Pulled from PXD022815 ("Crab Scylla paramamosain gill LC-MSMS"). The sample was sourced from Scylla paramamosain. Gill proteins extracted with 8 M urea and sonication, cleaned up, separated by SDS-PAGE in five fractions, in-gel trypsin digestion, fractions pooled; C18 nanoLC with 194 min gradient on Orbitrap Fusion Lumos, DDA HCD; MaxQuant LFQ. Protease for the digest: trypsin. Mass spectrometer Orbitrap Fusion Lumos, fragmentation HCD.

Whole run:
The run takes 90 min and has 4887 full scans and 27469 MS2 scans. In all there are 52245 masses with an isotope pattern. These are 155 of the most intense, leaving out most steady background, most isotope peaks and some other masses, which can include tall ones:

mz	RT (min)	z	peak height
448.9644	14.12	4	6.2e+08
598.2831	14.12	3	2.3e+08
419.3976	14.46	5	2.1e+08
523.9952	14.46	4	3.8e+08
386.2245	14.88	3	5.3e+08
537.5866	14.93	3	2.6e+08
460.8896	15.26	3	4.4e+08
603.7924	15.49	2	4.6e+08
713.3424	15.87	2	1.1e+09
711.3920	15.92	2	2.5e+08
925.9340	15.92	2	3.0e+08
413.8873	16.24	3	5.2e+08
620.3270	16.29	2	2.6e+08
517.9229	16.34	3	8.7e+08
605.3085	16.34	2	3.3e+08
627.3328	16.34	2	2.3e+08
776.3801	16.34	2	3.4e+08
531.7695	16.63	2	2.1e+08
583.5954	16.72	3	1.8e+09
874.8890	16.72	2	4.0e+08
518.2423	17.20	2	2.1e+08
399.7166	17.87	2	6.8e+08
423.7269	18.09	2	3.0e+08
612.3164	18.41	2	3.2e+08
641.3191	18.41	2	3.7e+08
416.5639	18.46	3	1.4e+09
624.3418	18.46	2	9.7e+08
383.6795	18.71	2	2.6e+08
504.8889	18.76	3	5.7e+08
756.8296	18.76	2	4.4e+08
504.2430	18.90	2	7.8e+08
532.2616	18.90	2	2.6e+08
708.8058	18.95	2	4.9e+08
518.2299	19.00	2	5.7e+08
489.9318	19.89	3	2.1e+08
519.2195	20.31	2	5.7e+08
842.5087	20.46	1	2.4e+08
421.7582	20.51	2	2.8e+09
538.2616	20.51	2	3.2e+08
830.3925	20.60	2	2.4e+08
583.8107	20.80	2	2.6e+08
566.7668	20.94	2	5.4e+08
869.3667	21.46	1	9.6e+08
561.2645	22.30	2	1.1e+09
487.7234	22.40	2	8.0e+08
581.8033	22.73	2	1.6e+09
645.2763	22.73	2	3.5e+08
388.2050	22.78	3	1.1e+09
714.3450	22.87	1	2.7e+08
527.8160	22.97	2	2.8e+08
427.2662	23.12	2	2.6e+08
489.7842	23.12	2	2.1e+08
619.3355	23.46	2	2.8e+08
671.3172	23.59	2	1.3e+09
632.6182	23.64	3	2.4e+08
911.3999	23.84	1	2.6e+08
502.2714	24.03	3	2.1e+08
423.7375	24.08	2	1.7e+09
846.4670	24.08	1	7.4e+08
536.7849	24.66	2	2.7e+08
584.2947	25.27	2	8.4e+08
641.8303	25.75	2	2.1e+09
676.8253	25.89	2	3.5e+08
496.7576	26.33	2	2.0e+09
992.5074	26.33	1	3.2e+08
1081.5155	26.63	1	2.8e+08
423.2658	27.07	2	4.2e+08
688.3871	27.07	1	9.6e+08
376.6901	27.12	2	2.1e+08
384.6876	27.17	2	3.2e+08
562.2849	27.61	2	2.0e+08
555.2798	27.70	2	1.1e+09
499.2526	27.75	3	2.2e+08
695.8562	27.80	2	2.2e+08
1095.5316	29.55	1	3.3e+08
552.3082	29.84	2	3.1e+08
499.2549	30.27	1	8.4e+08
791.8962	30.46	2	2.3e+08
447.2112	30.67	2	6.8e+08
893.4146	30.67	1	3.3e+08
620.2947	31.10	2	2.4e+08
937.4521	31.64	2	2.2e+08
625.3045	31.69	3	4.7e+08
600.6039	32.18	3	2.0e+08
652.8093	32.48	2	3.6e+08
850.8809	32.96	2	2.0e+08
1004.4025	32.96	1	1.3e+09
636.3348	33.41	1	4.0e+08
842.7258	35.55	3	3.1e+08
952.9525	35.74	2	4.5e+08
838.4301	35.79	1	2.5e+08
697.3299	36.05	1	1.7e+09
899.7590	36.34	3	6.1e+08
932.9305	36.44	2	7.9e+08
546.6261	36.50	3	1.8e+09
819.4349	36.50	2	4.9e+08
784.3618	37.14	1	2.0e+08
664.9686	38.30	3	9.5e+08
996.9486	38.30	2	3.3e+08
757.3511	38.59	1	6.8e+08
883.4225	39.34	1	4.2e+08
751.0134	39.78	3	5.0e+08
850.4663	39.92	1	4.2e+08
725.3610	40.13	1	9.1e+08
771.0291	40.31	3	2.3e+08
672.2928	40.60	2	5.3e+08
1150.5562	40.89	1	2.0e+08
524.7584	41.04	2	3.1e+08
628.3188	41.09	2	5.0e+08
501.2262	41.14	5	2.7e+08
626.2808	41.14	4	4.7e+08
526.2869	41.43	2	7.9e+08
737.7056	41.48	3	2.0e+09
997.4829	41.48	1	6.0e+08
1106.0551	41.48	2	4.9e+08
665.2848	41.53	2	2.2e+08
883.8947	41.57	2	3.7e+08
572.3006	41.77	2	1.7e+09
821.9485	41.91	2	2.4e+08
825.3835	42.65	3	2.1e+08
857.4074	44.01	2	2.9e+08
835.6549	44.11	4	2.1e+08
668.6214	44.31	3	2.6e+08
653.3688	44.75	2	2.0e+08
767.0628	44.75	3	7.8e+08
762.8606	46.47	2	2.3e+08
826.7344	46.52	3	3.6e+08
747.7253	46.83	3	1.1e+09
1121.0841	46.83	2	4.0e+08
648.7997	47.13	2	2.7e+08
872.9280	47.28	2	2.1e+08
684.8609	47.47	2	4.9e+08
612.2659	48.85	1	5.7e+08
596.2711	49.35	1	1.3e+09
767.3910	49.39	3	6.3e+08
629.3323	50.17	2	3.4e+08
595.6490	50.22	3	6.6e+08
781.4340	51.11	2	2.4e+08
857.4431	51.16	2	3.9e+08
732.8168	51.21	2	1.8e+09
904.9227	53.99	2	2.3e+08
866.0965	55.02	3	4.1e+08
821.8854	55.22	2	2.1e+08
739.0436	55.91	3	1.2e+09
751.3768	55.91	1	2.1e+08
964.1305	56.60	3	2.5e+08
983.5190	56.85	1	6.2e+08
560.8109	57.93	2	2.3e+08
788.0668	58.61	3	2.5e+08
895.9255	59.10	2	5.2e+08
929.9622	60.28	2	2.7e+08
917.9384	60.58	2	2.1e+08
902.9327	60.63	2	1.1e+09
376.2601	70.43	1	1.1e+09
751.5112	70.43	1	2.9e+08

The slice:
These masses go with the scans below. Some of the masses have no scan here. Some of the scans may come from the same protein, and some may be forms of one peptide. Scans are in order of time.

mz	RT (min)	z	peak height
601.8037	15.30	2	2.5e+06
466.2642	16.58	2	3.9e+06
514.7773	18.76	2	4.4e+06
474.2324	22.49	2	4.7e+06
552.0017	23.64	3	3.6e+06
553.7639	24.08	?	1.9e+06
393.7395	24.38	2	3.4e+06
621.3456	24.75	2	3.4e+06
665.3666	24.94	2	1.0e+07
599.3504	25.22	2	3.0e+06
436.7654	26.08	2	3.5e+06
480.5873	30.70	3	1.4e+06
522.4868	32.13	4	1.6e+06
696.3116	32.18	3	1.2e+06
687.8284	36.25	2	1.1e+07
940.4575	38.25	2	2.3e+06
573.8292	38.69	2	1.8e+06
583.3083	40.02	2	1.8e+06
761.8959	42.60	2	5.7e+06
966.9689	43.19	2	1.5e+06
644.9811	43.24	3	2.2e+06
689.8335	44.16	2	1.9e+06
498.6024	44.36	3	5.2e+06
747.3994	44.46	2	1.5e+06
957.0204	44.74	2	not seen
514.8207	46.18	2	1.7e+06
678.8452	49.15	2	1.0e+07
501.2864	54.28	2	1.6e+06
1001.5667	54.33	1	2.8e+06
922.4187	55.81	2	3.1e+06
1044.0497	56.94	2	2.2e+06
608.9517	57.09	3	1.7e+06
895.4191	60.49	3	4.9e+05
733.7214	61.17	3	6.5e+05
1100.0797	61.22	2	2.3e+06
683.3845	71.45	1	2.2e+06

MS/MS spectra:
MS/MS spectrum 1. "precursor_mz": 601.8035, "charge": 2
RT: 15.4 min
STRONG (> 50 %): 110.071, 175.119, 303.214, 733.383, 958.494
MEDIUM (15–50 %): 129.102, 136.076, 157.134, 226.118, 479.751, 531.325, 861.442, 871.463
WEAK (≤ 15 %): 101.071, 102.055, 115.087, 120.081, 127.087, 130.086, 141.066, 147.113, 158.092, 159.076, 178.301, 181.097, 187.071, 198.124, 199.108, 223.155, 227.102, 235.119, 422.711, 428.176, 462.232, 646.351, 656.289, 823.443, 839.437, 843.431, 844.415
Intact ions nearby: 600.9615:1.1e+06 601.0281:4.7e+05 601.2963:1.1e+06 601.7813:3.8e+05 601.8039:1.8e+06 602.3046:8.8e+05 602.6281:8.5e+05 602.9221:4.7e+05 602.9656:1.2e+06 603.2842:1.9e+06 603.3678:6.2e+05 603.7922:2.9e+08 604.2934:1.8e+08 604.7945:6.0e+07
Interpretation: [+42.0106]-TTPQSDLDKR (confidence 0.99)
From: Alpha-1,4 glucan phosphorylase (O3P69_009645, A0AAW0SUC6)
Labelled peaks: {"immonium Q": 101.071, "y1-17": 158.092, "y1": 175.119, "int TP-18": 181.097, "int PQ-28": 198.124, "int TP": 199.108, "int PQ": 226.118, "b2-18": 227.102, "y2": 303.214, "y7-17(2+)": 422.711, "int PQSD": 428.176, "y8(2+)": 479.751, "y4": 531.325, "y5": 646.351, "int PQSDLD": 656.289, "y6": 733.383, "y7-18": 843.431, "y7-17": 844.415, "y7": 861.442, "y8": 958.494}

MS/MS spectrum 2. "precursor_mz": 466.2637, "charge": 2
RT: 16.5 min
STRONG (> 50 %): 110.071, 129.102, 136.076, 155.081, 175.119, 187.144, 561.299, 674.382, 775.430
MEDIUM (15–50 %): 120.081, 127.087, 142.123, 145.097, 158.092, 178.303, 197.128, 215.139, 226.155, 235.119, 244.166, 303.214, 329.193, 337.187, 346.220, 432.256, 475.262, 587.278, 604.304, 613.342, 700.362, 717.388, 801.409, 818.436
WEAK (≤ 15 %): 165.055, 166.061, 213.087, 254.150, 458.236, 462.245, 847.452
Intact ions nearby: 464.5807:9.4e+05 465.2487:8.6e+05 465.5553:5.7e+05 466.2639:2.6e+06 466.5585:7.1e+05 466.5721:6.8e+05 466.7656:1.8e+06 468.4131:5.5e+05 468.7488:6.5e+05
Interpretation: ITLEEK[+43.0058]R (confidence 0.90)
From: glutamate dehydrogenase [NAD(P)(+)] (GDH, A0A0B5CZE6)
Labelled peaks: {"y1-17": 158.092, "y1": 175.119, "a2": 187.144, "b2-18": 197.128, "b2": 215.139, "y2-17": 329.193, "y2": 346.220, "y3-17": 458.236, "y3": 475.262, "y4-17": 587.278, "y4": 604.304, "y5-17": 700.362, "y5": 717.388, "y6-17": 801.409, "y6": 818.436}

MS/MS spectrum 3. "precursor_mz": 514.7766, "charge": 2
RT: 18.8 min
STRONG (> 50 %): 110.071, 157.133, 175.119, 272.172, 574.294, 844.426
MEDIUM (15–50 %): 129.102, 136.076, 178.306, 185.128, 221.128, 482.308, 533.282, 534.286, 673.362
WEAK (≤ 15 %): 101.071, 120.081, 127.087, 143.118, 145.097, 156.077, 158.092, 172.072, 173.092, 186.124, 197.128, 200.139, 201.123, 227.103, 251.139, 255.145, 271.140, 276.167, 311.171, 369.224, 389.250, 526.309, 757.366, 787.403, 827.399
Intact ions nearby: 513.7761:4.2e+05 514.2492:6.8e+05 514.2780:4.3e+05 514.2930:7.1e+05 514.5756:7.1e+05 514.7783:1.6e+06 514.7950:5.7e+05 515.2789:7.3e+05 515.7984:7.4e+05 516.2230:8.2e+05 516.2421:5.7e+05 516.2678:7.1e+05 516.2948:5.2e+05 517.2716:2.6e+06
Interpretation: AIGNVGNLDR (confidence 0.99)
From: Alcohol acetyltransferase (O3P69_013112, A0AAW0U1R3)
Labelled peaks: {"a2": 157.133, "y1-17": 158.092, "int GN": 172.072, "y1": 175.119, "b2": 185.128, "int GNV": 271.140, "y5": 574.294, "y6": 673.362, "y7": 787.403, "y8-17": 827.399, "y8": 844.426}

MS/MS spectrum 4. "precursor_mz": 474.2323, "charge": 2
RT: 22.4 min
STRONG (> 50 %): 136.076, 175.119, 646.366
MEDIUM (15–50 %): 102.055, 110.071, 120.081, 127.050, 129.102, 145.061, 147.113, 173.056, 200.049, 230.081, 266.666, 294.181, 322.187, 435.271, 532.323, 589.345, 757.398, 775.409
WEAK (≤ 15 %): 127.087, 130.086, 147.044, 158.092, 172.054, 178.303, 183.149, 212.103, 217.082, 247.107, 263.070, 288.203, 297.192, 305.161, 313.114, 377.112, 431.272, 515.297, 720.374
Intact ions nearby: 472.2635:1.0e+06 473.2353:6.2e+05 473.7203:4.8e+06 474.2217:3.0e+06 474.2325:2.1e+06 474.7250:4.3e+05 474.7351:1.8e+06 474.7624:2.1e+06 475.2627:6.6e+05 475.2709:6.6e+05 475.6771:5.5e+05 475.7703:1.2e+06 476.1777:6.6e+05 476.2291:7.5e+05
Interpretation: GDEGGPLFR (confidence 0.99)
From: ShKT domain-containing protein (O3P69_007357, A0AAW0V403)
Labelled peaks: {"immonium E": 102.055, "immonium F": 120.081, "a2": 145.061, "y1-17": 158.092, "b2": 173.056, "y1": 175.119, "int GGP": 212.103, "y4(2+)": 266.666, "y2-17": 305.161, "y2": 322.187, "y3": 435.271, "y4-17": 515.297, "y4": 532.323, "y5": 589.345, "y6": 646.366, "y7-18": 757.398, "y7": 775.409}

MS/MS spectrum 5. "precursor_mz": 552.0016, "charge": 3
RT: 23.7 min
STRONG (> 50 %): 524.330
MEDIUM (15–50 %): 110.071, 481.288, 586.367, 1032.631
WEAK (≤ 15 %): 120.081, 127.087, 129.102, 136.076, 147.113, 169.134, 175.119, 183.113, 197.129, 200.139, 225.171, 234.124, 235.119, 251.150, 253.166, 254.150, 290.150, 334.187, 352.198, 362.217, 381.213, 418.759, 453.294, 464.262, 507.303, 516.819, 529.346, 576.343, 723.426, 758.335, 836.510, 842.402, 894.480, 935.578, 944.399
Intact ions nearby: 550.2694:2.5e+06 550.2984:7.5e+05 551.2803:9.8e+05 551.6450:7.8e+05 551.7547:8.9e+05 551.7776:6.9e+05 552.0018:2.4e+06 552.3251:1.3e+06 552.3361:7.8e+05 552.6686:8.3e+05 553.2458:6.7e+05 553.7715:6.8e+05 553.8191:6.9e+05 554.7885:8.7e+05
Interpretation: VK[+43.0058]TLHPVIHGGILAR (confidence 0.70); else [+43.0058]-VKTLHPVIHGGILAR (confidence 0.15)
Positional isomers that this scan does not fully resolve.
From: Bifunctional purine biosynthesis protein ATIC (O3P69_017433, A0AAW0TWC8)
Labelled peaks, assuming the first: {"immonium H": 110.071, "b2-18(2+)": 127.087, "y1": 175.119, "b2-18": 253.166, "b2-17": 254.150, "int HPV": 334.187, "int TLH": 352.198, "y7(2+)": 362.217, "y8(2+)": 418.759, "y10(2+)": 516.819, "y5": 529.346, "y6": 586.367, "y7": 723.426, "y8": 836.510, "y9": 935.578, "y10": 1032.631}

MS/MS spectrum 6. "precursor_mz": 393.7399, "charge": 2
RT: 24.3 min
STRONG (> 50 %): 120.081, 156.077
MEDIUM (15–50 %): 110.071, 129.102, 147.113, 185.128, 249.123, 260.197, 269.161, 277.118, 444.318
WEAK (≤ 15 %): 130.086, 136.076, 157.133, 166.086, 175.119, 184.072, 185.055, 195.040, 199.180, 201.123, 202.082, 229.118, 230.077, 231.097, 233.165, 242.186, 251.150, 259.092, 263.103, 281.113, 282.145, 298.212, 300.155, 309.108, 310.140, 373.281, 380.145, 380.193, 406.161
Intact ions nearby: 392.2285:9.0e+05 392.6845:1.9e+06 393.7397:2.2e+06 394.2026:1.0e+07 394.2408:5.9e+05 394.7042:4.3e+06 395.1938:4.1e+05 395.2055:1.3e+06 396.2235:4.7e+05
Interpretation: NDIALLK (confidence 0.90)
From: ShKT domain-containing protein (O3P69_007357, A0AAW0V403)
Labelled peaks: {"y1-18": 129.102, "y1-17": 130.086, "y1": 147.113, "a2": 202.082, "b2": 230.077, "y2-18": 242.186, "y2": 260.197, "y3": 373.281, "y4": 444.318}

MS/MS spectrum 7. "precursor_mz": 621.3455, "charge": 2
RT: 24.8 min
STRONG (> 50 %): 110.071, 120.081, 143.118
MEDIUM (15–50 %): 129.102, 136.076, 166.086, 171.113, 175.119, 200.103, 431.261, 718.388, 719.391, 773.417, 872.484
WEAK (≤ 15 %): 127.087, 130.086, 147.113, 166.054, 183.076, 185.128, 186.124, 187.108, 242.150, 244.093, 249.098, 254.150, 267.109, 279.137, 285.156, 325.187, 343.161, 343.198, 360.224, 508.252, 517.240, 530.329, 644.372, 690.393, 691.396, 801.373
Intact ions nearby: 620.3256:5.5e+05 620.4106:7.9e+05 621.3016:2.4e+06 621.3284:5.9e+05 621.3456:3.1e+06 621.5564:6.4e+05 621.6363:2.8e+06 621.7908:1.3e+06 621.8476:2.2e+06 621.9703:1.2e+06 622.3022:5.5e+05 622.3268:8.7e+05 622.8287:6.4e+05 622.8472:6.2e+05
Interpretation: GIAQVENVANVK (confidence 0.99)
From: Alpha-1,4 glucan phosphorylase (O3P69_009645, A0AAW0SUC6)
Labelled peaks: {"y1-18": 129.102, "y1-17": 130.086, "a2": 143.118, "y1": 147.113, "b2": 171.113, "b3": 242.150, "int NVA": 285.156, "int VEN": 343.161, "y3-17": 343.198, "y3": 360.224, "y4": 431.261, "y5": 530.329, "y6": 644.372, "y7": 773.417, "y8": 872.484}

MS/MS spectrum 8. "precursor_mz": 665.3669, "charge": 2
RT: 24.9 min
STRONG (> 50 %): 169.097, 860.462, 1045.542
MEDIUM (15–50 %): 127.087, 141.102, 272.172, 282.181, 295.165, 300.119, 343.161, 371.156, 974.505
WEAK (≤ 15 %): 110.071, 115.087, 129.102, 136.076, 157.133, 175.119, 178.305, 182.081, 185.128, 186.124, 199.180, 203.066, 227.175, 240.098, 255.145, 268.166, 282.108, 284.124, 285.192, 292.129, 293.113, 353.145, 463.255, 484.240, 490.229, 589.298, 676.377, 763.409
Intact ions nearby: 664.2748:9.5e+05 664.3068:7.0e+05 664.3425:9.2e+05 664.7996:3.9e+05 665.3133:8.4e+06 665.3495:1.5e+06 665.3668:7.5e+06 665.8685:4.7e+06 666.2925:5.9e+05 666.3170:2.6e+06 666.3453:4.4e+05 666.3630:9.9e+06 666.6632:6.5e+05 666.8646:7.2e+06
Interpretation: IK[+43.0058]ANPSGTFVPR (confidence 0.85)
From: Alpha-1,4 glucan phosphorylase (O3P69_009645, A0AAW0SUC6)
Labelled peaks: {"y1": 175.119, "y2-17": 255.145, "b2-17": 268.166, "y2": 272.172, "b2": 285.192, "int PSGT": 343.161, "int PSGTF": 490.229, "int PSGTFV": 589.298, "y6": 676.377, "y7": 763.409, "y8": 860.462, "y9": 974.505, "y10": 1045.542}

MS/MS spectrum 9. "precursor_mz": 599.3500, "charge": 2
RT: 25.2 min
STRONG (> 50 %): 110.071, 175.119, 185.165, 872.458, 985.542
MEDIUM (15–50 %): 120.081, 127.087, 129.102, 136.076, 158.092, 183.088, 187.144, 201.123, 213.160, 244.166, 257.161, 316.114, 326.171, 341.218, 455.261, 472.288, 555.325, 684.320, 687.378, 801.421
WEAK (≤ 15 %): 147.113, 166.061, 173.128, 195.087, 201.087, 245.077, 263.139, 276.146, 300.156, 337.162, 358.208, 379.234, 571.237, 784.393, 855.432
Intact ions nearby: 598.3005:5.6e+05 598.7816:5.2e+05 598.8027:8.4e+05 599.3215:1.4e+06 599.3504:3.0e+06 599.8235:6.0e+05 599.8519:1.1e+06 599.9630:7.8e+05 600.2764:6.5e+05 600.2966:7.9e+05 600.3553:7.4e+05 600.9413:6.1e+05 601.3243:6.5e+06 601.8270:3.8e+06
Interpretation: VIIANNTPSLR (confidence 0.99)
From: Large ribosomal subunit protein eL30 (O3P69_004423, A0AAW0UBX9)
Labelled peaks: {"y1-17": 158.092, "int SL-28": 173.128, "y1": 175.119, "a2": 185.165, "int SL": 201.123, "b2": 213.160, "y3-17": 358.208, "y4-17": 455.261, "y4": 472.288, "y5-18": 555.325, "y6": 687.378, "y7-17": 784.393, "y7": 801.421, "y8-17": 855.432, "y8": 872.458, "y9": 985.542}

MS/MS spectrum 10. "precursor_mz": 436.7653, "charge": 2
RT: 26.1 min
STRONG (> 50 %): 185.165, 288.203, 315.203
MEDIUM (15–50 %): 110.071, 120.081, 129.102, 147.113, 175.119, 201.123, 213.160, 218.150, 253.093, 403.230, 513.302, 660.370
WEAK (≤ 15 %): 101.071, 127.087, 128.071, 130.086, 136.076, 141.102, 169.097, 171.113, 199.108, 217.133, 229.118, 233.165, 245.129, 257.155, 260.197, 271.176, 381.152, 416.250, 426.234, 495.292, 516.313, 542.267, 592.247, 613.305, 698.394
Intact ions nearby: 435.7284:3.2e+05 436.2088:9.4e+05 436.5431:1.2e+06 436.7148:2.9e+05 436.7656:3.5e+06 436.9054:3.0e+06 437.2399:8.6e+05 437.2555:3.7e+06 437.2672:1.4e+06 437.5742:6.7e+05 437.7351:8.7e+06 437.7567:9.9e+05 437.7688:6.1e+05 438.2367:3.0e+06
Interpretation: VLFPTPAK (confidence 0.99)
From: Alcohol acetyltransferase (O3P69_013112, A0AAW0U1R3)
Labelled peaks: {"immonium F": 120.081, "y1-18": 129.102, "y1-17": 130.086, "int PA-28": 141.102, "y1": 147.113, "int PA": 169.097, "int PT-28": 171.113, "a2": 185.165, "int PT": 199.108, "y2-17": 201.123, "b2": 213.160, "int FP-28": 217.133, "y2": 218.150, "int FP": 245.129, "y5(2+)": 257.155, "y3": 315.203, "y4": 416.250, "y5-18": 495.292, "y5": 513.302, "y6": 660.370}

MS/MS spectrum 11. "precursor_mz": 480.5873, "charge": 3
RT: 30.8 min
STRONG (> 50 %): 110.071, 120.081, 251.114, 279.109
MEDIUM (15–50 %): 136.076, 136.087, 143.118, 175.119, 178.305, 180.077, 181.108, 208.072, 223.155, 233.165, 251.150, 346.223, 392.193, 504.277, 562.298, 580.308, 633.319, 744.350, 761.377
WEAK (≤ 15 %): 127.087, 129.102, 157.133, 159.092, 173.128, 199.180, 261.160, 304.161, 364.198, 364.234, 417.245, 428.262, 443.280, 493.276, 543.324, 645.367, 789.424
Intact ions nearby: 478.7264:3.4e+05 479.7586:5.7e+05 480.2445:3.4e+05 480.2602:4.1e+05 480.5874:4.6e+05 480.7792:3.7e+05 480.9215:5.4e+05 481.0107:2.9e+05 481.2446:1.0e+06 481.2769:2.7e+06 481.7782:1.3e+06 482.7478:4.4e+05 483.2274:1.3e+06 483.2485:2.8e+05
Interpretation: HLLESVQESLER (confidence 0.99)
From: glutamate dehydrogenase [NAD(P)(+)] (GDH, A0A0B5CZE6)
Labelled peaks: {"immonium H": 110.071, "y1": 175.119, "a2": 223.155, "b2": 251.150, "y2": 304.161, "b3-18": 346.223, "b3": 364.234, "y3": 417.245, "b4": 493.276, "y4": 504.277, "b5-18": 562.298, "b5": 580.308, "y5": 633.319, "y6-17": 744.350, "y6": 761.377, "b7-18": 789.424}

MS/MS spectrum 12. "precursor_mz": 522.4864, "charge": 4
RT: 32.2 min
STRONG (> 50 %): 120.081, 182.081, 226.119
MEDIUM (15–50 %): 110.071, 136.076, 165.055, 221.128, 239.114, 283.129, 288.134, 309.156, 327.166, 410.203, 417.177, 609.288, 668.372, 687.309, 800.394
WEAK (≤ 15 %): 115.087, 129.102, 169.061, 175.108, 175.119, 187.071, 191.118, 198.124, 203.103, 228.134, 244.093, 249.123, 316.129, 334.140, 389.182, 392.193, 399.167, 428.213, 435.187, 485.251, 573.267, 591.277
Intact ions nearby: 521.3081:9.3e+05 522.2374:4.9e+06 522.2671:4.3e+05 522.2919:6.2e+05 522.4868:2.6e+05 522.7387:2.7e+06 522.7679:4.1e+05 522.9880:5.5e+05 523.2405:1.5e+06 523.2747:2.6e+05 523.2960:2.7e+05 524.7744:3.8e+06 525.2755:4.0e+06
Interpretation: AFTHTAQYDDHISDYFR (confidence 0.90)
From: Bifunctional purine biosynthesis protein ATIC (O3P69_017433, A0AAW0TWC8)
Labelled peaks: {"immonium H": 110.071, "immonium F": 120.081, "immonium Y": 136.076, "y1": 175.119, "a2": 191.118, "y6-17(2+)": 392.193, "y3": 485.251, "y5": 687.309, "y6": 800.394}

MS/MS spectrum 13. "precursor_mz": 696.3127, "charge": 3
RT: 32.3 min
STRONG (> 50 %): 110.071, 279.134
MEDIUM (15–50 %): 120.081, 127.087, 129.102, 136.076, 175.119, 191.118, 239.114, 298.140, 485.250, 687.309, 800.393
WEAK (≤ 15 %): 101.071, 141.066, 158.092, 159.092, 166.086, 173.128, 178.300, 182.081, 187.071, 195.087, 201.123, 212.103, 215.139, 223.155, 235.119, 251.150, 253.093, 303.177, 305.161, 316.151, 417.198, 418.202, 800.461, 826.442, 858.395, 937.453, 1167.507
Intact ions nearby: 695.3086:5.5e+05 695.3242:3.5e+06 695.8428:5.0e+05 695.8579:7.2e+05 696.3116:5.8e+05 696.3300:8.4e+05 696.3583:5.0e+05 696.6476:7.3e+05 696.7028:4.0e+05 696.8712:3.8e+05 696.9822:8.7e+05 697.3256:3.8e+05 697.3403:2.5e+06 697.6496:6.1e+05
Same neutral mass as scan 12, at another charge and at about the same time. The peaks in common include scan 12's y1, y3, y5 and y6.
Interpretation: AFTHTAQYDDHISDYFR (confidence 0.90)
From: Bifunctional purine biosynthesis protein ATIC (O3P69_017433, A0AAW0TWC8)
Labelled peaks: {"immonium Q": 101.071, "immonium H": 110.071, "immonium F": 120.081, "immonium Y": 136.076, "y1-17": 158.092, "int IS-28": 173.128, "y1": 175.119, "a2": 191.118, "int IS": 201.123, "int HI-28": 223.155, "int TH": 239.114, "int HI": 251.150, "int DH": 253.093, "int ISD-18": 298.140, "y2-17": 305.161, "int ISD": 316.151, "y3": 485.250, "y5": 687.309, "y6": 800.393, "y7": 937.453, "y9": 1167.507}

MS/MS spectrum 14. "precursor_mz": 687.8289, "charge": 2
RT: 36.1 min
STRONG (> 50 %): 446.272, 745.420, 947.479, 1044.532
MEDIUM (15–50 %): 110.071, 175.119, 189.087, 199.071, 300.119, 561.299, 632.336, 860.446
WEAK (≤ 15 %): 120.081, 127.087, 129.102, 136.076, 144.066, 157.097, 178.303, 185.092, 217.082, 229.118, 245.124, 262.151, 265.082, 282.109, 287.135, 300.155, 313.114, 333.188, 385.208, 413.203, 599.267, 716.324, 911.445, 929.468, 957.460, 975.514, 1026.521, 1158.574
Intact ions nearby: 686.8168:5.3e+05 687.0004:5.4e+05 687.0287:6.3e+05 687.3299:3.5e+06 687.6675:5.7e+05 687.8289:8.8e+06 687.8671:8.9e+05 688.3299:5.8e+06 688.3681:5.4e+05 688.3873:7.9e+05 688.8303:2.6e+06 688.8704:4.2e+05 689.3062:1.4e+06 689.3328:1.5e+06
Interpretation: DTNPSDLADLASR (confidence 0.99)
From: Bifunctional purine biosynthesis protein ATIC (O3P69_017433, A0AAW0TWC8)
Labelled peaks: {"int PS-28": 157.097, "y1": 175.119, "int PS": 185.092, "a2": 189.087, "b2-18": 199.071, "b2": 217.082, "int DL": 229.118, "y2-17": 245.124, "y2": 262.151, "int PSD-18": 282.109, "int PSD": 300.119, "int DLA": 300.155, "b3-18": 313.114, "y3": 333.188, "int PSDL": 413.203, "y4": 446.272, "y5": 561.299, "int PSDLAD": 599.267, "y6": 632.336, "y7": 745.420, "y8": 860.446, "y9-18": 929.468, "y9": 947.479, "y10-18": 1026.521, "y10": 1044.532, "y11": 1158.574}

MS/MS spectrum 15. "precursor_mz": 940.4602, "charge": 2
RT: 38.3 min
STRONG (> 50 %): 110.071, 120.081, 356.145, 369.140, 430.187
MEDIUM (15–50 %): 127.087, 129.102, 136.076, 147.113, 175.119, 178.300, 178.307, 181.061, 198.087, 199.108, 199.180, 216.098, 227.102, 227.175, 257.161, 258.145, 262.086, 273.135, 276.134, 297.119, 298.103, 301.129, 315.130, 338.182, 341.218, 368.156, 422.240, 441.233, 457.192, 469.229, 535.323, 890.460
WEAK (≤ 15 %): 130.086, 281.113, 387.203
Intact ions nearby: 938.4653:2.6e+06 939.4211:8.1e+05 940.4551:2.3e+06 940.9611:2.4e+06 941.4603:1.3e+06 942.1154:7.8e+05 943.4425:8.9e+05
Interpretation: LLNM[+15.9949]NEGTTPEEIFQK (confidence 0.90)
From: Alcohol acetyltransferase (O3P69_013112, A0AAW0U1R3)
Labelled peaks: {"immonium F": 120.081, "y1-18": 129.102, "y1-17": 130.086, "y1": 147.113, "a2": 199.180, "b2": 227.175, "y2-18": 257.161, "y2-17": 258.145, "b3": 341.218, "int PEE": 356.145, "y3": 422.240, "int TPEE": 457.192, "int PEEI": 469.229, "y4": 535.323, "y7": 890.460}

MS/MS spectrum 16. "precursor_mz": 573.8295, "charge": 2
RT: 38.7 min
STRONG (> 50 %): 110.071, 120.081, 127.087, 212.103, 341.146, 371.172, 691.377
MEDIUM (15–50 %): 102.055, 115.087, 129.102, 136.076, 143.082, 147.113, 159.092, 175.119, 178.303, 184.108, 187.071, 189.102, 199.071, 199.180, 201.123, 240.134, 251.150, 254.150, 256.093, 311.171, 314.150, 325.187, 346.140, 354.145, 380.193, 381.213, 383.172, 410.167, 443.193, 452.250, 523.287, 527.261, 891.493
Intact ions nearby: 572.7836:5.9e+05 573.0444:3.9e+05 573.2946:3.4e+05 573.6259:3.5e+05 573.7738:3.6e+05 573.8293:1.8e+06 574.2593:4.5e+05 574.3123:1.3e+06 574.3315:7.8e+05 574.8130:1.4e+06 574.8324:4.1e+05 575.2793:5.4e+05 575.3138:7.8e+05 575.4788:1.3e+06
Interpretation: AALSLPAAASFK (confidence 0.99)
From: Bifunctional purine biosynthesis protein ATIC (O3P69_017433, A0AAW0TWC8)
Labelled peaks: {"a2": 115.087, "immonium F": 120.081, "y1-18": 129.102, "b2": 143.082, "y1": 147.113, "int PAA": 240.134, "int PAAA": 311.171, "b4-18": 325.187, "y3": 381.213, "y4": 452.250, "y5": 523.287, "y7": 691.377, "y9": 891.493}

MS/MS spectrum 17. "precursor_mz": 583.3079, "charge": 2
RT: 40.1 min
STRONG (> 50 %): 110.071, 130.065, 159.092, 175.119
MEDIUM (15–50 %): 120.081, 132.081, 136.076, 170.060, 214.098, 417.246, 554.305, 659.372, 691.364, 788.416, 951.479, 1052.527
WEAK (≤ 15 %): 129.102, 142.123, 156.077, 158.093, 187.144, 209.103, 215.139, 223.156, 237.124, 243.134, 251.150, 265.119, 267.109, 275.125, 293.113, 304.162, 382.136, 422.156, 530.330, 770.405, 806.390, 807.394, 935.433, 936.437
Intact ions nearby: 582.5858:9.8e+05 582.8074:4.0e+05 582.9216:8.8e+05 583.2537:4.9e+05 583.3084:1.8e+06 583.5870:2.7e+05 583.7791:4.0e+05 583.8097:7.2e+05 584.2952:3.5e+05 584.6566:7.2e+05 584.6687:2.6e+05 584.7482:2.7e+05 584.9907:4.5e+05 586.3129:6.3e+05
Interpretation: LTYEELLER (confidence 0.99)
From: Inter-alpha-trypsin inhibitor heavy chain H3 (O3P69_003721, A0AAW0UCZ1)
Labelled peaks: {"immonium Y": 136.076, "y1-17": 158.093, "y1": 175.119, "a2": 187.144, "b2": 215.139, "y2": 304.162, "y3": 417.246, "int YEE": 422.156, "y4": 530.330, "y5": 659.372, "y6-18": 770.405, "y6": 788.416, "y7": 951.479, "y8": 1052.527}

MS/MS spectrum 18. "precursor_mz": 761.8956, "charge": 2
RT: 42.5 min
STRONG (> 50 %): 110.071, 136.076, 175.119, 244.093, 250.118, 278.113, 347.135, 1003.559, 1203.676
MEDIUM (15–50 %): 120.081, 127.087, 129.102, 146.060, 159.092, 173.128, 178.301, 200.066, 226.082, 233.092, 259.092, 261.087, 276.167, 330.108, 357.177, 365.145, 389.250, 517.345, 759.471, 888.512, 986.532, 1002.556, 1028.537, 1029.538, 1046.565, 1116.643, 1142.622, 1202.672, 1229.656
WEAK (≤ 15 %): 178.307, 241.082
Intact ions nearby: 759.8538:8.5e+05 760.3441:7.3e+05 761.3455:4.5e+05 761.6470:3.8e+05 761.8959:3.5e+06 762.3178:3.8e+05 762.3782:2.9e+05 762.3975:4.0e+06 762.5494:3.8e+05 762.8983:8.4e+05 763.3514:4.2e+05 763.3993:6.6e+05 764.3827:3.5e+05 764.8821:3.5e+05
Interpretation: no reliable match

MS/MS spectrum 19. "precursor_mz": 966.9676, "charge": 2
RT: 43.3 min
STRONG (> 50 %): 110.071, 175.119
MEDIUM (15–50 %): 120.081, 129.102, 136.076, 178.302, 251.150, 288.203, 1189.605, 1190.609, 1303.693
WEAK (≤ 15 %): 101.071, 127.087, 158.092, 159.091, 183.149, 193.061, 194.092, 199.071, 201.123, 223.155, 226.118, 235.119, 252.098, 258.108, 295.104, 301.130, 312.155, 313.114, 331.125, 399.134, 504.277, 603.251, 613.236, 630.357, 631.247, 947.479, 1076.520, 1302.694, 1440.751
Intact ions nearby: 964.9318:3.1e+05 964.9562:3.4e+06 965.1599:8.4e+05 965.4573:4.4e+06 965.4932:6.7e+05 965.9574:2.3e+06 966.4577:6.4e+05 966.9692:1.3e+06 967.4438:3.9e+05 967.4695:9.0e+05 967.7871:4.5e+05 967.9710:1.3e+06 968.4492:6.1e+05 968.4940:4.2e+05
Interpretation: ESNYHLLESVQESLER (confidence 0.90)
From: glutamate dehydrogenase [NAD(P)(+)] (GDH, A0A0B5CZE6)
Labelled peaks: {"immonium Q": 101.071, "immonium H": 110.071, "immonium Y": 136.076, "y1-17": 158.092, "y1": 175.119, "b2-18": 199.071, "int SL": 201.123, "int HL-28": 223.155, "int HL": 251.150, "int QE": 258.108, "int YH": 301.130, "b3-18": 313.114, "b3": 331.125, "y4": 504.277, "a5": 603.251, "b5-18": 613.236, "b5": 631.247, "y8": 947.479, "y9": 1076.520, "y10": 1189.605, "y10 isotope": 1190.609, "y11": 1302.694}

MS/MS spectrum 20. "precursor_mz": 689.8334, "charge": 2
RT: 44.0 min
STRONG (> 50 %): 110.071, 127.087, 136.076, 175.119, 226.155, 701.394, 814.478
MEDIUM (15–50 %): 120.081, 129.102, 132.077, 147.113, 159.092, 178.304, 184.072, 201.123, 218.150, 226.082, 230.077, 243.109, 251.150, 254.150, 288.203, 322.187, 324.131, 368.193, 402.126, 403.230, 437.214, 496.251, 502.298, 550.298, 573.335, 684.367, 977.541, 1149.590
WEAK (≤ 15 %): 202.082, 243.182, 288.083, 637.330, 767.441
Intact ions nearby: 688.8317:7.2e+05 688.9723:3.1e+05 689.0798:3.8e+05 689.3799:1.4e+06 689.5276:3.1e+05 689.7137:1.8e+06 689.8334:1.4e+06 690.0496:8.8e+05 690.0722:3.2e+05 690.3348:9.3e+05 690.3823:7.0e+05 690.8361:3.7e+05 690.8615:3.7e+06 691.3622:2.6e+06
Interpretation: NDGDYIQAVLDR (confidence 0.99)
From: Alpha-1,4 glucan phosphorylase (O3P69_009645, A0AAW0SUC6)
Labelled peaks: {"immonium Y": 136.076, "y1": 175.119, "a2": 202.082, "b2": 230.077, "int DGD": 288.083, "b4": 402.126, "y3": 403.230, "y4": 502.298, "y5": 573.335, "y6-17": 684.367, "y6": 701.394, "y7": 814.478, "y8": 977.541, "y10": 1149.590}

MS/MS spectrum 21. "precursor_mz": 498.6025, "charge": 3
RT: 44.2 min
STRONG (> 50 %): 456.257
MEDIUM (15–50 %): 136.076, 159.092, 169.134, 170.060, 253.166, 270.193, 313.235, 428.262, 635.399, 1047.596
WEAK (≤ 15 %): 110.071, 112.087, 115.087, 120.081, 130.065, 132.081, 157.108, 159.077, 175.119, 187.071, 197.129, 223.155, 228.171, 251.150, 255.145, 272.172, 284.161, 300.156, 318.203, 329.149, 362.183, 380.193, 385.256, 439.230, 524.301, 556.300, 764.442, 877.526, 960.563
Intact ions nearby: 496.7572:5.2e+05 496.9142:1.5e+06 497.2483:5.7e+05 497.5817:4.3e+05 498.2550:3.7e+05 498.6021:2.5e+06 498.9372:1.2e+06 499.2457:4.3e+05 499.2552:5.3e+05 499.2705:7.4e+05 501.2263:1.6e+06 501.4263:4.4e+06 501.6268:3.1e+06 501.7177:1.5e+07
Interpretation: WPVSM[+15.9949]LEHILPR (confidence 0.99)
From: Alpha-1,4 glucan phosphorylase (O3P69_009645, A0AAW0SUC6)
Labelled peaks: {"immonium H": 110.071, "immonium R-17": 112.087, "y1-18": 157.108, "immonium W": 159.092, "y1": 175.119, "y2-17": 255.145, "y2": 272.172, "int PVS": 284.161, "y5(2+)": 318.203, "int LEH-18": 362.183, "int LEH": 380.193, "y3": 385.256, "y9-64(2+)": 524.301, "y9(2+)": 556.300, "y5": 635.399, "y6": 764.442, "y7": 877.526, "y8-64": 960.563, "y9-64": 1047.596}

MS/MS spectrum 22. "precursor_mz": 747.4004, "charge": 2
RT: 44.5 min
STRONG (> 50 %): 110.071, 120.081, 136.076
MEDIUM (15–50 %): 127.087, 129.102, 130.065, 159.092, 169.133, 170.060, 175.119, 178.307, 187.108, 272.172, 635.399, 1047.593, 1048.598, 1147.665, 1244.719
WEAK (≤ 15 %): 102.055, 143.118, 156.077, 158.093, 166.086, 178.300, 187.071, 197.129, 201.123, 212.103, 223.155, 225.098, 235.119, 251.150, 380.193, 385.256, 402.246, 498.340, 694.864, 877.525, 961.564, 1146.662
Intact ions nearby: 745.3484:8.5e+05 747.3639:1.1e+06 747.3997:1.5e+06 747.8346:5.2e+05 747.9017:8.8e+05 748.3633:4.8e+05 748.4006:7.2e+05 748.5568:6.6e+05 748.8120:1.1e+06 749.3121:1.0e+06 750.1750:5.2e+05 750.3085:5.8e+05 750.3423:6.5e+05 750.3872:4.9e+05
The same neutral mass as scan 21, in a different charge state and at about the same time. Shared peaks include that scan's y1, y2, y3, y5 and y7.
Interpretation: WPVSM[+15.9949]LEHILPR (confidence 0.99)
From: Alpha-1,4 glucan phosphorylase (O3P69_009645, A0AAW0SUC6)
Labelled peaks: {"immonium E": 102.055, "immonium H": 110.071, "y1-17": 158.093, "immonium W": 159.092, "y1": 175.119, "y2": 272.172, "int LEH": 380.193, "y3": 385.256, "y4": 498.340, "y5": 635.399, "y7": 877.525, "y9-64": 1047.593, "y10-64": 1146.662}

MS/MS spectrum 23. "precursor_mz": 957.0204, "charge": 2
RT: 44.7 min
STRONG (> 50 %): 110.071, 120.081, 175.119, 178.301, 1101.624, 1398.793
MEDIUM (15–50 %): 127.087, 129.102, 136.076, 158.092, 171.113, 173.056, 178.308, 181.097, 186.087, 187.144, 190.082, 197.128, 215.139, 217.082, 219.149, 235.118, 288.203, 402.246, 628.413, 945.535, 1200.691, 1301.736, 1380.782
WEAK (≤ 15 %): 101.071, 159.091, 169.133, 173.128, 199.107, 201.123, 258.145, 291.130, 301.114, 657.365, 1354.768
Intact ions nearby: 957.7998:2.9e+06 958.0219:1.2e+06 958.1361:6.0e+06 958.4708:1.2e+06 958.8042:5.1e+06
Interpretation: LTDGQPTVGVTSENILLR (confidence 0.99)
From: Inter-alpha-trypsin inhibitor heavy chain H3 (O3P69_003721, A0AAW0UCZ1)
Labelled peaks: {"immonium Q": 101.071, "y1-17": 158.092, "int PT-28": 171.113, "int DG": 173.056, "int TV-28": 173.128, "y1": 175.119, "int PT-18": 181.097, "int GQ": 186.087, "a2": 187.144, "b2-18": 197.128, "int PT": 199.107, "int TV": 201.123, "b2": 215.139, "int TD": 217.082, "int TVG": 258.145, "y2": 288.203, "int DGQ": 301.114, "y5": 628.413, "y8": 945.535, "y10": 1101.624, "y11": 1200.691, "y12": 1301.736, "y13-18": 1380.782, "y13": 1398.793}

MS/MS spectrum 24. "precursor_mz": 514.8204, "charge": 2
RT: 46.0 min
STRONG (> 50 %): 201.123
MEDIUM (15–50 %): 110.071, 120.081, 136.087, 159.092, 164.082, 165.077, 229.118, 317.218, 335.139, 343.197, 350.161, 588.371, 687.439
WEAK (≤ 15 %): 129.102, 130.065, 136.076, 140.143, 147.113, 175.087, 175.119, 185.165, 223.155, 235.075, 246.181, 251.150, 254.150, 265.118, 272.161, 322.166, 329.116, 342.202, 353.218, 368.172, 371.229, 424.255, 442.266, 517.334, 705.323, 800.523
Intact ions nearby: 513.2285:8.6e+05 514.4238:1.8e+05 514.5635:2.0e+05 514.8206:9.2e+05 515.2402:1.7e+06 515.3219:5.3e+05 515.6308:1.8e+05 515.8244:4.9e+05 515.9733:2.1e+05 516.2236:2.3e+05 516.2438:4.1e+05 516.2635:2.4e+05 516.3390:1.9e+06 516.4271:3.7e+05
Interpretation: DLLVASIAVK (confidence 0.99)
From: Bifunctional purine biosynthesis protein ATIC (O3P69_017433, A0AAW0TWC8)
Labelled peaks: {"y1-18": 129.102, "y1": 147.113, "a2": 201.123, "b2": 229.118, "y2": 246.181, "int ASI-18": 254.150, "int ASI": 272.161, "y3": 317.218, "b3": 342.202, "int ASIA": 343.197, "int LVAS": 371.229, "y5": 517.334, "y6": 588.371, "y7": 687.439, "y8": 800.523}

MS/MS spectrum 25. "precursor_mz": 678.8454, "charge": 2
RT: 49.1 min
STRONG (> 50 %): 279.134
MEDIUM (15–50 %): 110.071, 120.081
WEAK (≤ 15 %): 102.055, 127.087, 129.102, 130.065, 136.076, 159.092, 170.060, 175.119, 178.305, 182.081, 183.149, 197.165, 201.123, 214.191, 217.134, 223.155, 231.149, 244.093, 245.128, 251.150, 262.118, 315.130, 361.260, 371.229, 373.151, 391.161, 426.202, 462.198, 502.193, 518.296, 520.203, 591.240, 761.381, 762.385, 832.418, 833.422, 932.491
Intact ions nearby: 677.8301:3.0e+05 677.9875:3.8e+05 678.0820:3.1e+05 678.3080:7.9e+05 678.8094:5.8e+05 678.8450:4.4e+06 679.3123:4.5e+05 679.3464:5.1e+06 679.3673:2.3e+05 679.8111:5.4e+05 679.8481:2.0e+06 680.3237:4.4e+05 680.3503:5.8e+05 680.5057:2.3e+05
Interpretation: KIEFNEAVFPY (confidence 0.99)
From: ShKT domain-containing protein (O3P69_007357, A0AAW0V403)
Labelled peaks: {"immonium E": 102.055, "immonium F": 120.081, "immonium Y": 136.076, "y1": 182.081, "a2": 214.191, "int FP-28": 217.134, "int NE": 244.093, "int FP": 245.128, "int FN": 262.118, "y2": 279.134, "int NEA": 315.130, "b3": 371.229, "int EFN-18": 373.151, "int EFN": 391.161, "y3": 426.202, "int FNEA": 462.198, "b4": 518.296, "int EFNE": 520.203, "b6": 761.381, "b7": 832.418}

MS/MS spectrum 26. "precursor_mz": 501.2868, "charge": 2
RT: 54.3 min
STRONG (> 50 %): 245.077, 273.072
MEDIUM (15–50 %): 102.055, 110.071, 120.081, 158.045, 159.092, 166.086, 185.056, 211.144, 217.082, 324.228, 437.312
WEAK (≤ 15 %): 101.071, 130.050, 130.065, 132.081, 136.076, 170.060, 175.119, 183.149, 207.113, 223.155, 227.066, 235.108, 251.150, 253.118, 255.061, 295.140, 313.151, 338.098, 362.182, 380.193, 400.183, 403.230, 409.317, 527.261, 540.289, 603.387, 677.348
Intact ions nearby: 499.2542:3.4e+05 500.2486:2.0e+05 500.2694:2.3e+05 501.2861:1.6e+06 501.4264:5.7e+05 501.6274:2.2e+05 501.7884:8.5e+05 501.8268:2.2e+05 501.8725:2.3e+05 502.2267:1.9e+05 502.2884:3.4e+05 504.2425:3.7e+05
Interpretation: IPIIPSQSF (confidence 0.99)
From: glutamate dehydrogenase [NAD(P)(+)] (GDH, A0A0B5CZE6)
Labelled peaks: {"immonium Q": 101.071, "immonium F": 120.081, "y1": 166.086, "a2": 183.149, "b2": 211.144, "y2-18": 235.108, "y2": 253.118, "int PSQ-18": 295.140, "int PSQ": 313.151, "b3": 324.228, "int PSQS": 400.183, "a4": 409.317, "b4": 437.312, "b6-18": 603.387}

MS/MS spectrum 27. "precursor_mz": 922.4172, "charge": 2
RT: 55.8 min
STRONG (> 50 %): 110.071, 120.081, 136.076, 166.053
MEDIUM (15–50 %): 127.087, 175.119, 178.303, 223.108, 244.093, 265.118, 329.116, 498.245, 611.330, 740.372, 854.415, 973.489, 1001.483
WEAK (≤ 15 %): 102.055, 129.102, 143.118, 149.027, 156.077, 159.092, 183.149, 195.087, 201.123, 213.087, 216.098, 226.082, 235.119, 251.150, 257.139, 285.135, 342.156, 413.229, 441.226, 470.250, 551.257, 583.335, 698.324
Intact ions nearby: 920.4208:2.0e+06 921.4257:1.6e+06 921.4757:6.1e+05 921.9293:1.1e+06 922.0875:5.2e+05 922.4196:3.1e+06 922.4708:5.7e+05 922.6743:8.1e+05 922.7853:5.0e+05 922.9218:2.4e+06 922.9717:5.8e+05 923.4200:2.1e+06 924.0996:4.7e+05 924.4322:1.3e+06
Interpretation: GVFHGLENFINEASYM[+15.9949] (confidence 0.99)
From: glutamate dehydrogenase [NAD(P)(+)] (GDH, A0A0B5CZE6)
Labelled peaks: {"immonium E": 102.055, "immonium H": 110.071, "immonium F": 120.081, "a2": 129.102, "immonium Y": 136.076, "y1": 166.053, "int HG": 195.087, "int EN-28": 216.098, "int EN-18": 226.082, "int EN": 244.093, "int FH-28": 257.139, "y2-64": 265.118, "int FH": 285.135, "y2": 329.116, "int FHG": 342.156, "a4": 413.229, "b4": 441.226, "a5": 470.250, "b5": 498.245, "a6": 583.335, "b6": 611.330, "b7": 740.372, "b8": 854.415, "a9": 973.489, "b9": 1001.483}

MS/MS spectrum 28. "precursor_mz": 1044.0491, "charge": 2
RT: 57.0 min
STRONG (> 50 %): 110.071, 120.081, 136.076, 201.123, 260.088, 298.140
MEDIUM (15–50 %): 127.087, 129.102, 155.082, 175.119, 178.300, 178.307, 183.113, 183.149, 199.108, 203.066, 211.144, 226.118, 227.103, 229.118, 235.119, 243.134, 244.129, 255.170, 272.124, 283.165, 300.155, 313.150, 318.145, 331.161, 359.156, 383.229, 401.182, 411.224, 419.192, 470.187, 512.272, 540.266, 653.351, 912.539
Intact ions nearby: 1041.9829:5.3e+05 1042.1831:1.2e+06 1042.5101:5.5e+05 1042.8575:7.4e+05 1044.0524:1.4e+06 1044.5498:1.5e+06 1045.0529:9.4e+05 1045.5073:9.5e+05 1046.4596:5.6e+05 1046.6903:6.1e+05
Interpretation: EVSDGVVAPGYTPEALELLK (confidence 0.60)
From: Bifunctional purine biosynthesis protein ATIC (O3P69_017433, A0AAW0TWC8), if the peptide is right
Labelled peaks: {"y1-18": 129.102, "immonium Y": 136.076, "a2": 201.123, "int APG": 226.118, "b2": 229.118, "int SDG": 260.088, "int DGV": 272.124, "b3-18": 298.140, "int PGY": 318.145, "int VSDG": 359.156, "int PEAL": 411.224, "int PGYT": 419.192, "b5-18": 470.187, "int PEALE": 540.266, "int PEALEL": 653.351, "y8": 912.539}

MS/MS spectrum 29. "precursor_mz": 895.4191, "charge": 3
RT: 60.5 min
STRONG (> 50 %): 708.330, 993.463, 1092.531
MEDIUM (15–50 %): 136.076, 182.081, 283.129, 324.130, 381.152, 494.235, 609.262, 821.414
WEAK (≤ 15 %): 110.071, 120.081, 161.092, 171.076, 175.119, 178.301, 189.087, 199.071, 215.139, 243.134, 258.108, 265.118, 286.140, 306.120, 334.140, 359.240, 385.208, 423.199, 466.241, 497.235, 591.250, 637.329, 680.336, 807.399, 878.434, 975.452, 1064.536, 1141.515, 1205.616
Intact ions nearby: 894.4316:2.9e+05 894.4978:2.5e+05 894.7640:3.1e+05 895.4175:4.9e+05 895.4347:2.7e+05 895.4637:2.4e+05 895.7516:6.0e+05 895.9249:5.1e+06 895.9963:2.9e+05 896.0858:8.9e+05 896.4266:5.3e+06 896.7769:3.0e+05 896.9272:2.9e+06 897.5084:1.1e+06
Interpretation: unknown

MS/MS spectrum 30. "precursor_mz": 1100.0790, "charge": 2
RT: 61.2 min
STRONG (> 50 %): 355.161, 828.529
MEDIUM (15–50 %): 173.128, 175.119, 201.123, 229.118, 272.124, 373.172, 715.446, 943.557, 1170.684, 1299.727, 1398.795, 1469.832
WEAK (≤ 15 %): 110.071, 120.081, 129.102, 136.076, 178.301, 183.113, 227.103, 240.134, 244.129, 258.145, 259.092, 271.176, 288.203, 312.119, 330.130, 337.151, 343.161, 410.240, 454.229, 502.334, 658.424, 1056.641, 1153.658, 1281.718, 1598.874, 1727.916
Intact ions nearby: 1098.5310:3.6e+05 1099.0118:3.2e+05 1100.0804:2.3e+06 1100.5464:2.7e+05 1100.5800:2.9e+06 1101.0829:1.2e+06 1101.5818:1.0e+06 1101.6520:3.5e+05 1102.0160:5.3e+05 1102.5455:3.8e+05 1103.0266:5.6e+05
Interpretation: DGVTVEEAVENIDIGGVTLLR (confidence 0.99)
From: Bifunctional purine biosynthesis protein ATIC (O3P69_017433, A0AAW0TWC8)
Labelled peaks: {"int VT-28": 173.128, "y1": 175.119, "int VT-18": 183.113, "int VT": 201.123, "int VE": 229.118, "int GVT-18": 240.134, "a3": 244.129, "int GVT": 258.145, "int EE": 259.092, "y2-17": 271.176, "b3": 272.124, "y2": 288.203, "int EEA-18": 312.119, "int EEA": 330.130, "int VEN": 343.161, "b4-18": 355.161, "b4": 373.172, "b5-18": 454.229, "y4": 502.334, "y6": 658.424, "y7": 715.446, "y8": 828.529, "y9": 943.557, "y10": 1056.641, "y11-17": 1153.658, "y11": 1170.684, "y12-18": 1281.718, "y12": 1299.727, "y13": 1398.795, "y14": 1469.832, "y15": 1598.874, "y16": 1727.916}

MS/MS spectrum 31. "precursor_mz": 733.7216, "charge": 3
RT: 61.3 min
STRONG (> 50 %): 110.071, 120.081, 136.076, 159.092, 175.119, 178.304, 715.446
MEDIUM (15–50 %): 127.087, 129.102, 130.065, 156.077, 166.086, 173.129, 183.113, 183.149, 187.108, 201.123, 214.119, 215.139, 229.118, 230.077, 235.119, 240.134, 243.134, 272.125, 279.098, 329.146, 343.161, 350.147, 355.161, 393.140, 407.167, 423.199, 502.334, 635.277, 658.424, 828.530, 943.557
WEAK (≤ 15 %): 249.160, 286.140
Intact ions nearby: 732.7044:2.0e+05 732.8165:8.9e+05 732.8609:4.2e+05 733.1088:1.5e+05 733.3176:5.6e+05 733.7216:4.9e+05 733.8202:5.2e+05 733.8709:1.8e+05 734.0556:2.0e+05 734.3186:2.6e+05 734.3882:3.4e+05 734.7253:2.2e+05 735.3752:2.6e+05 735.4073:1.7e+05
The same neutral mass as scan 30, in a different charge state and at about the same time. The peaks in common include scan 30's b3, y1, y4, y6, y7, y8 and y9.
Interpretation: DGVTVEEAVENIDIGGVTLLR (confidence 0.90)
From: Bifunctional purine biosynthesis protein ATIC (O3P69_017433, A0AAW0TWC8)
Labelled peaks: {"y1": 175.119, "int GGV": 214.119, "b3": 272.125, "int DIG": 286.140, "int VEN": 343.161, "b4-18": 355.161, "y4": 502.334, "y6": 658.424, "y7": 715.446, "y8": 828.530, "y9": 943.557}

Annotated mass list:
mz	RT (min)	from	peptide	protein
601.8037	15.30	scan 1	[+42.0106]-TTPQSDLDKR	Alpha-1,4 glucan phosphorylase (A0AAW0SUC6)
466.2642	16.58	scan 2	ITLEEK[+43.0058]R	GDH
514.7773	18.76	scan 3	AIGNVGNLDR	Alcohol acetyltransferase (A0AAW0U1R3)
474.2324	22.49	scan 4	GDEGGPLFR	ShKT domain-containing protein (A0AAW0V403)
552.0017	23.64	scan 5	VK[+43.0058]TLHPVIHGGILAR (site uncertain)	Bifunctional purine biosynthesis protein ATIC (A0AAW0TWC8)
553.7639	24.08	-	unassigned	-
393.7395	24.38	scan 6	NDIALLK	ShKT domain-containing protein (A0AAW0V403)
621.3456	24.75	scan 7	GIAQVENVANVK	Alpha-1,4 glucan phosphorylase (A0AAW0SUC6)
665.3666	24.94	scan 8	IK[+43.0058]ANPSGTFVPR	Alpha-1,4 glucan phosphorylase (A0AAW0SUC6)
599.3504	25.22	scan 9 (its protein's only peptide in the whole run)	VIIANNTPSLR	Large ribosomal subunit protein eL30 (A0AAW0UBX9) (rests on one peptide)
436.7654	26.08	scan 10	VLFPTPAK	Alcohol acetyltransferase (A0AAW0U1R3)
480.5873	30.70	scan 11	HLLESVQESLER	GDH
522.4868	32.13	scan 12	AFTHTAQYDDHISDYFR	Bifunctional purine biosynthesis protein ATIC (A0AAW0TWC8)
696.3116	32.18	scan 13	AFTHTAQYDDHISDYFR	Bifunctional purine biosynthesis protein ATIC (A0AAW0TWC8)
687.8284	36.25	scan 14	DTNPSDLADLASR	Bifunctional purine biosynthesis protein ATIC (A0AAW0TWC8)
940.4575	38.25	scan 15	LLNM[+15.9949]NEGTTPEEIFQK	Alcohol acetyltransferase (A0AAW0U1R3)
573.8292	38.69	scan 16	AALSLPAAASFK	Bifunctional purine biosynthesis protein ATIC (A0AAW0TWC8)
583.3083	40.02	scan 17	LTYEELLER	Inter-alpha-trypsin inhibitor heavy chain H3 (A0AAW0UCZ1)
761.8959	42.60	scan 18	unassigned	-
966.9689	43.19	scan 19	ESNYHLLESVQESLER	GDH
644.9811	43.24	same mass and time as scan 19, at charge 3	ESNYHLLESVQESLER	GDH
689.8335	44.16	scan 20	NDGDYIQAVLDR	Alpha-1,4 glucan phosphorylase (A0AAW0SUC6)
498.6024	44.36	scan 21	WPVSM[+15.9949]LEHILPR	Alpha-1,4 glucan phosphorylase (A0AAW0SUC6)
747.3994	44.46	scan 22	WPVSM[+15.9949]LEHILPR	Alpha-1,4 glucan phosphorylase (A0AAW0SUC6)
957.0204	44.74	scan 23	LTDGQPTVGVTSENILLR	Inter-alpha-trypsin inhibitor heavy chain H3 (A0AAW0UCZ1)
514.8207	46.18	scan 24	DLLVASIAVK	Bifunctional purine biosynthesis protein ATIC (A0AAW0TWC8)
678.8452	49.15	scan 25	KIEFNEAVFPY	ShKT domain-containing protein (A0AAW0V403)
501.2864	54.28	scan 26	IPIIPSQSF	GDH
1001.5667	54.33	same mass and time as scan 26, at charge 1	IPIIPSQSF	GDH
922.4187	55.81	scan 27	GVFHGLENFINEASYM[+15.9949]	GDH
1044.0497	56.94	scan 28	EVSDGVVAPGYTPEALELLK (uncertain)	Bifunctional purine biosynthesis protein ATIC (A0AAW0TWC8), if the peptide is right
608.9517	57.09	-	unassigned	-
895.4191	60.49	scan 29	unassigned	-
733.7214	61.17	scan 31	DGVTVEEAVENIDIGGVTLLR	Bifunctional purine biosynthesis protein ATIC (A0AAW0TWC8)
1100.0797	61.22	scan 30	DGVTVEEAVENIDIGGVTLLR	Bifunctional purine biosynthesis protein ATIC (A0AAW0TWC8)
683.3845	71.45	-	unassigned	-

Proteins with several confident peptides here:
- Scans 1, 7, 8, 20, 21 and 22: 5 peptides of Alpha-1,4 glucan phosphorylase (O3P69_009645, A0AAW0SUC6). These scans cover residues 2-11, 18-29, 259-270, 388-399 and 591-602 of its 849 residues.
- Scans 2, 11, 19, 26 and 27: 5 peptides of glutamate dehydrogenase [NAD(P)(+)] (GDH, A0A0B5CZE6). These scans cover residues 87-93, 269-284, 456-471 and 480-488 of its 553 residues.
- Scans 3, 10 and 15: 3 peptides of Alcohol acetyltransferase (O3P69_013112, A0AAW0U1R3). These scans cover residues 324-331, 360-375 and 384-393 of its 462 residues.
- Scans 4, 6 and 25: 3 peptides of ShKT domain-containing protein (O3P69_007357, A0AAW0V403). These scans cover residues 367-373, 377-387 and 469-477 of its 526 residues.
- Scans 5, 12, 13, 14, 16, 24, 30 and 31: 6 peptides of Bifunctional purine biosynthesis protein ATIC (O3P69_017433, A0AAW0TWC8). These scans cover residues 66-93, 115-135, 179-195, 256-267 and 417-426 of its 592 residues. Scan 28 may belong here too.
- Scans 17 and 23: 2 peptides of Inter-alpha-trypsin inhibitor heavy chain H3 (O3P69_003721, A0AAW0UCZ1). These scans cover residues 169-177 and 399-416 of its 737 residues.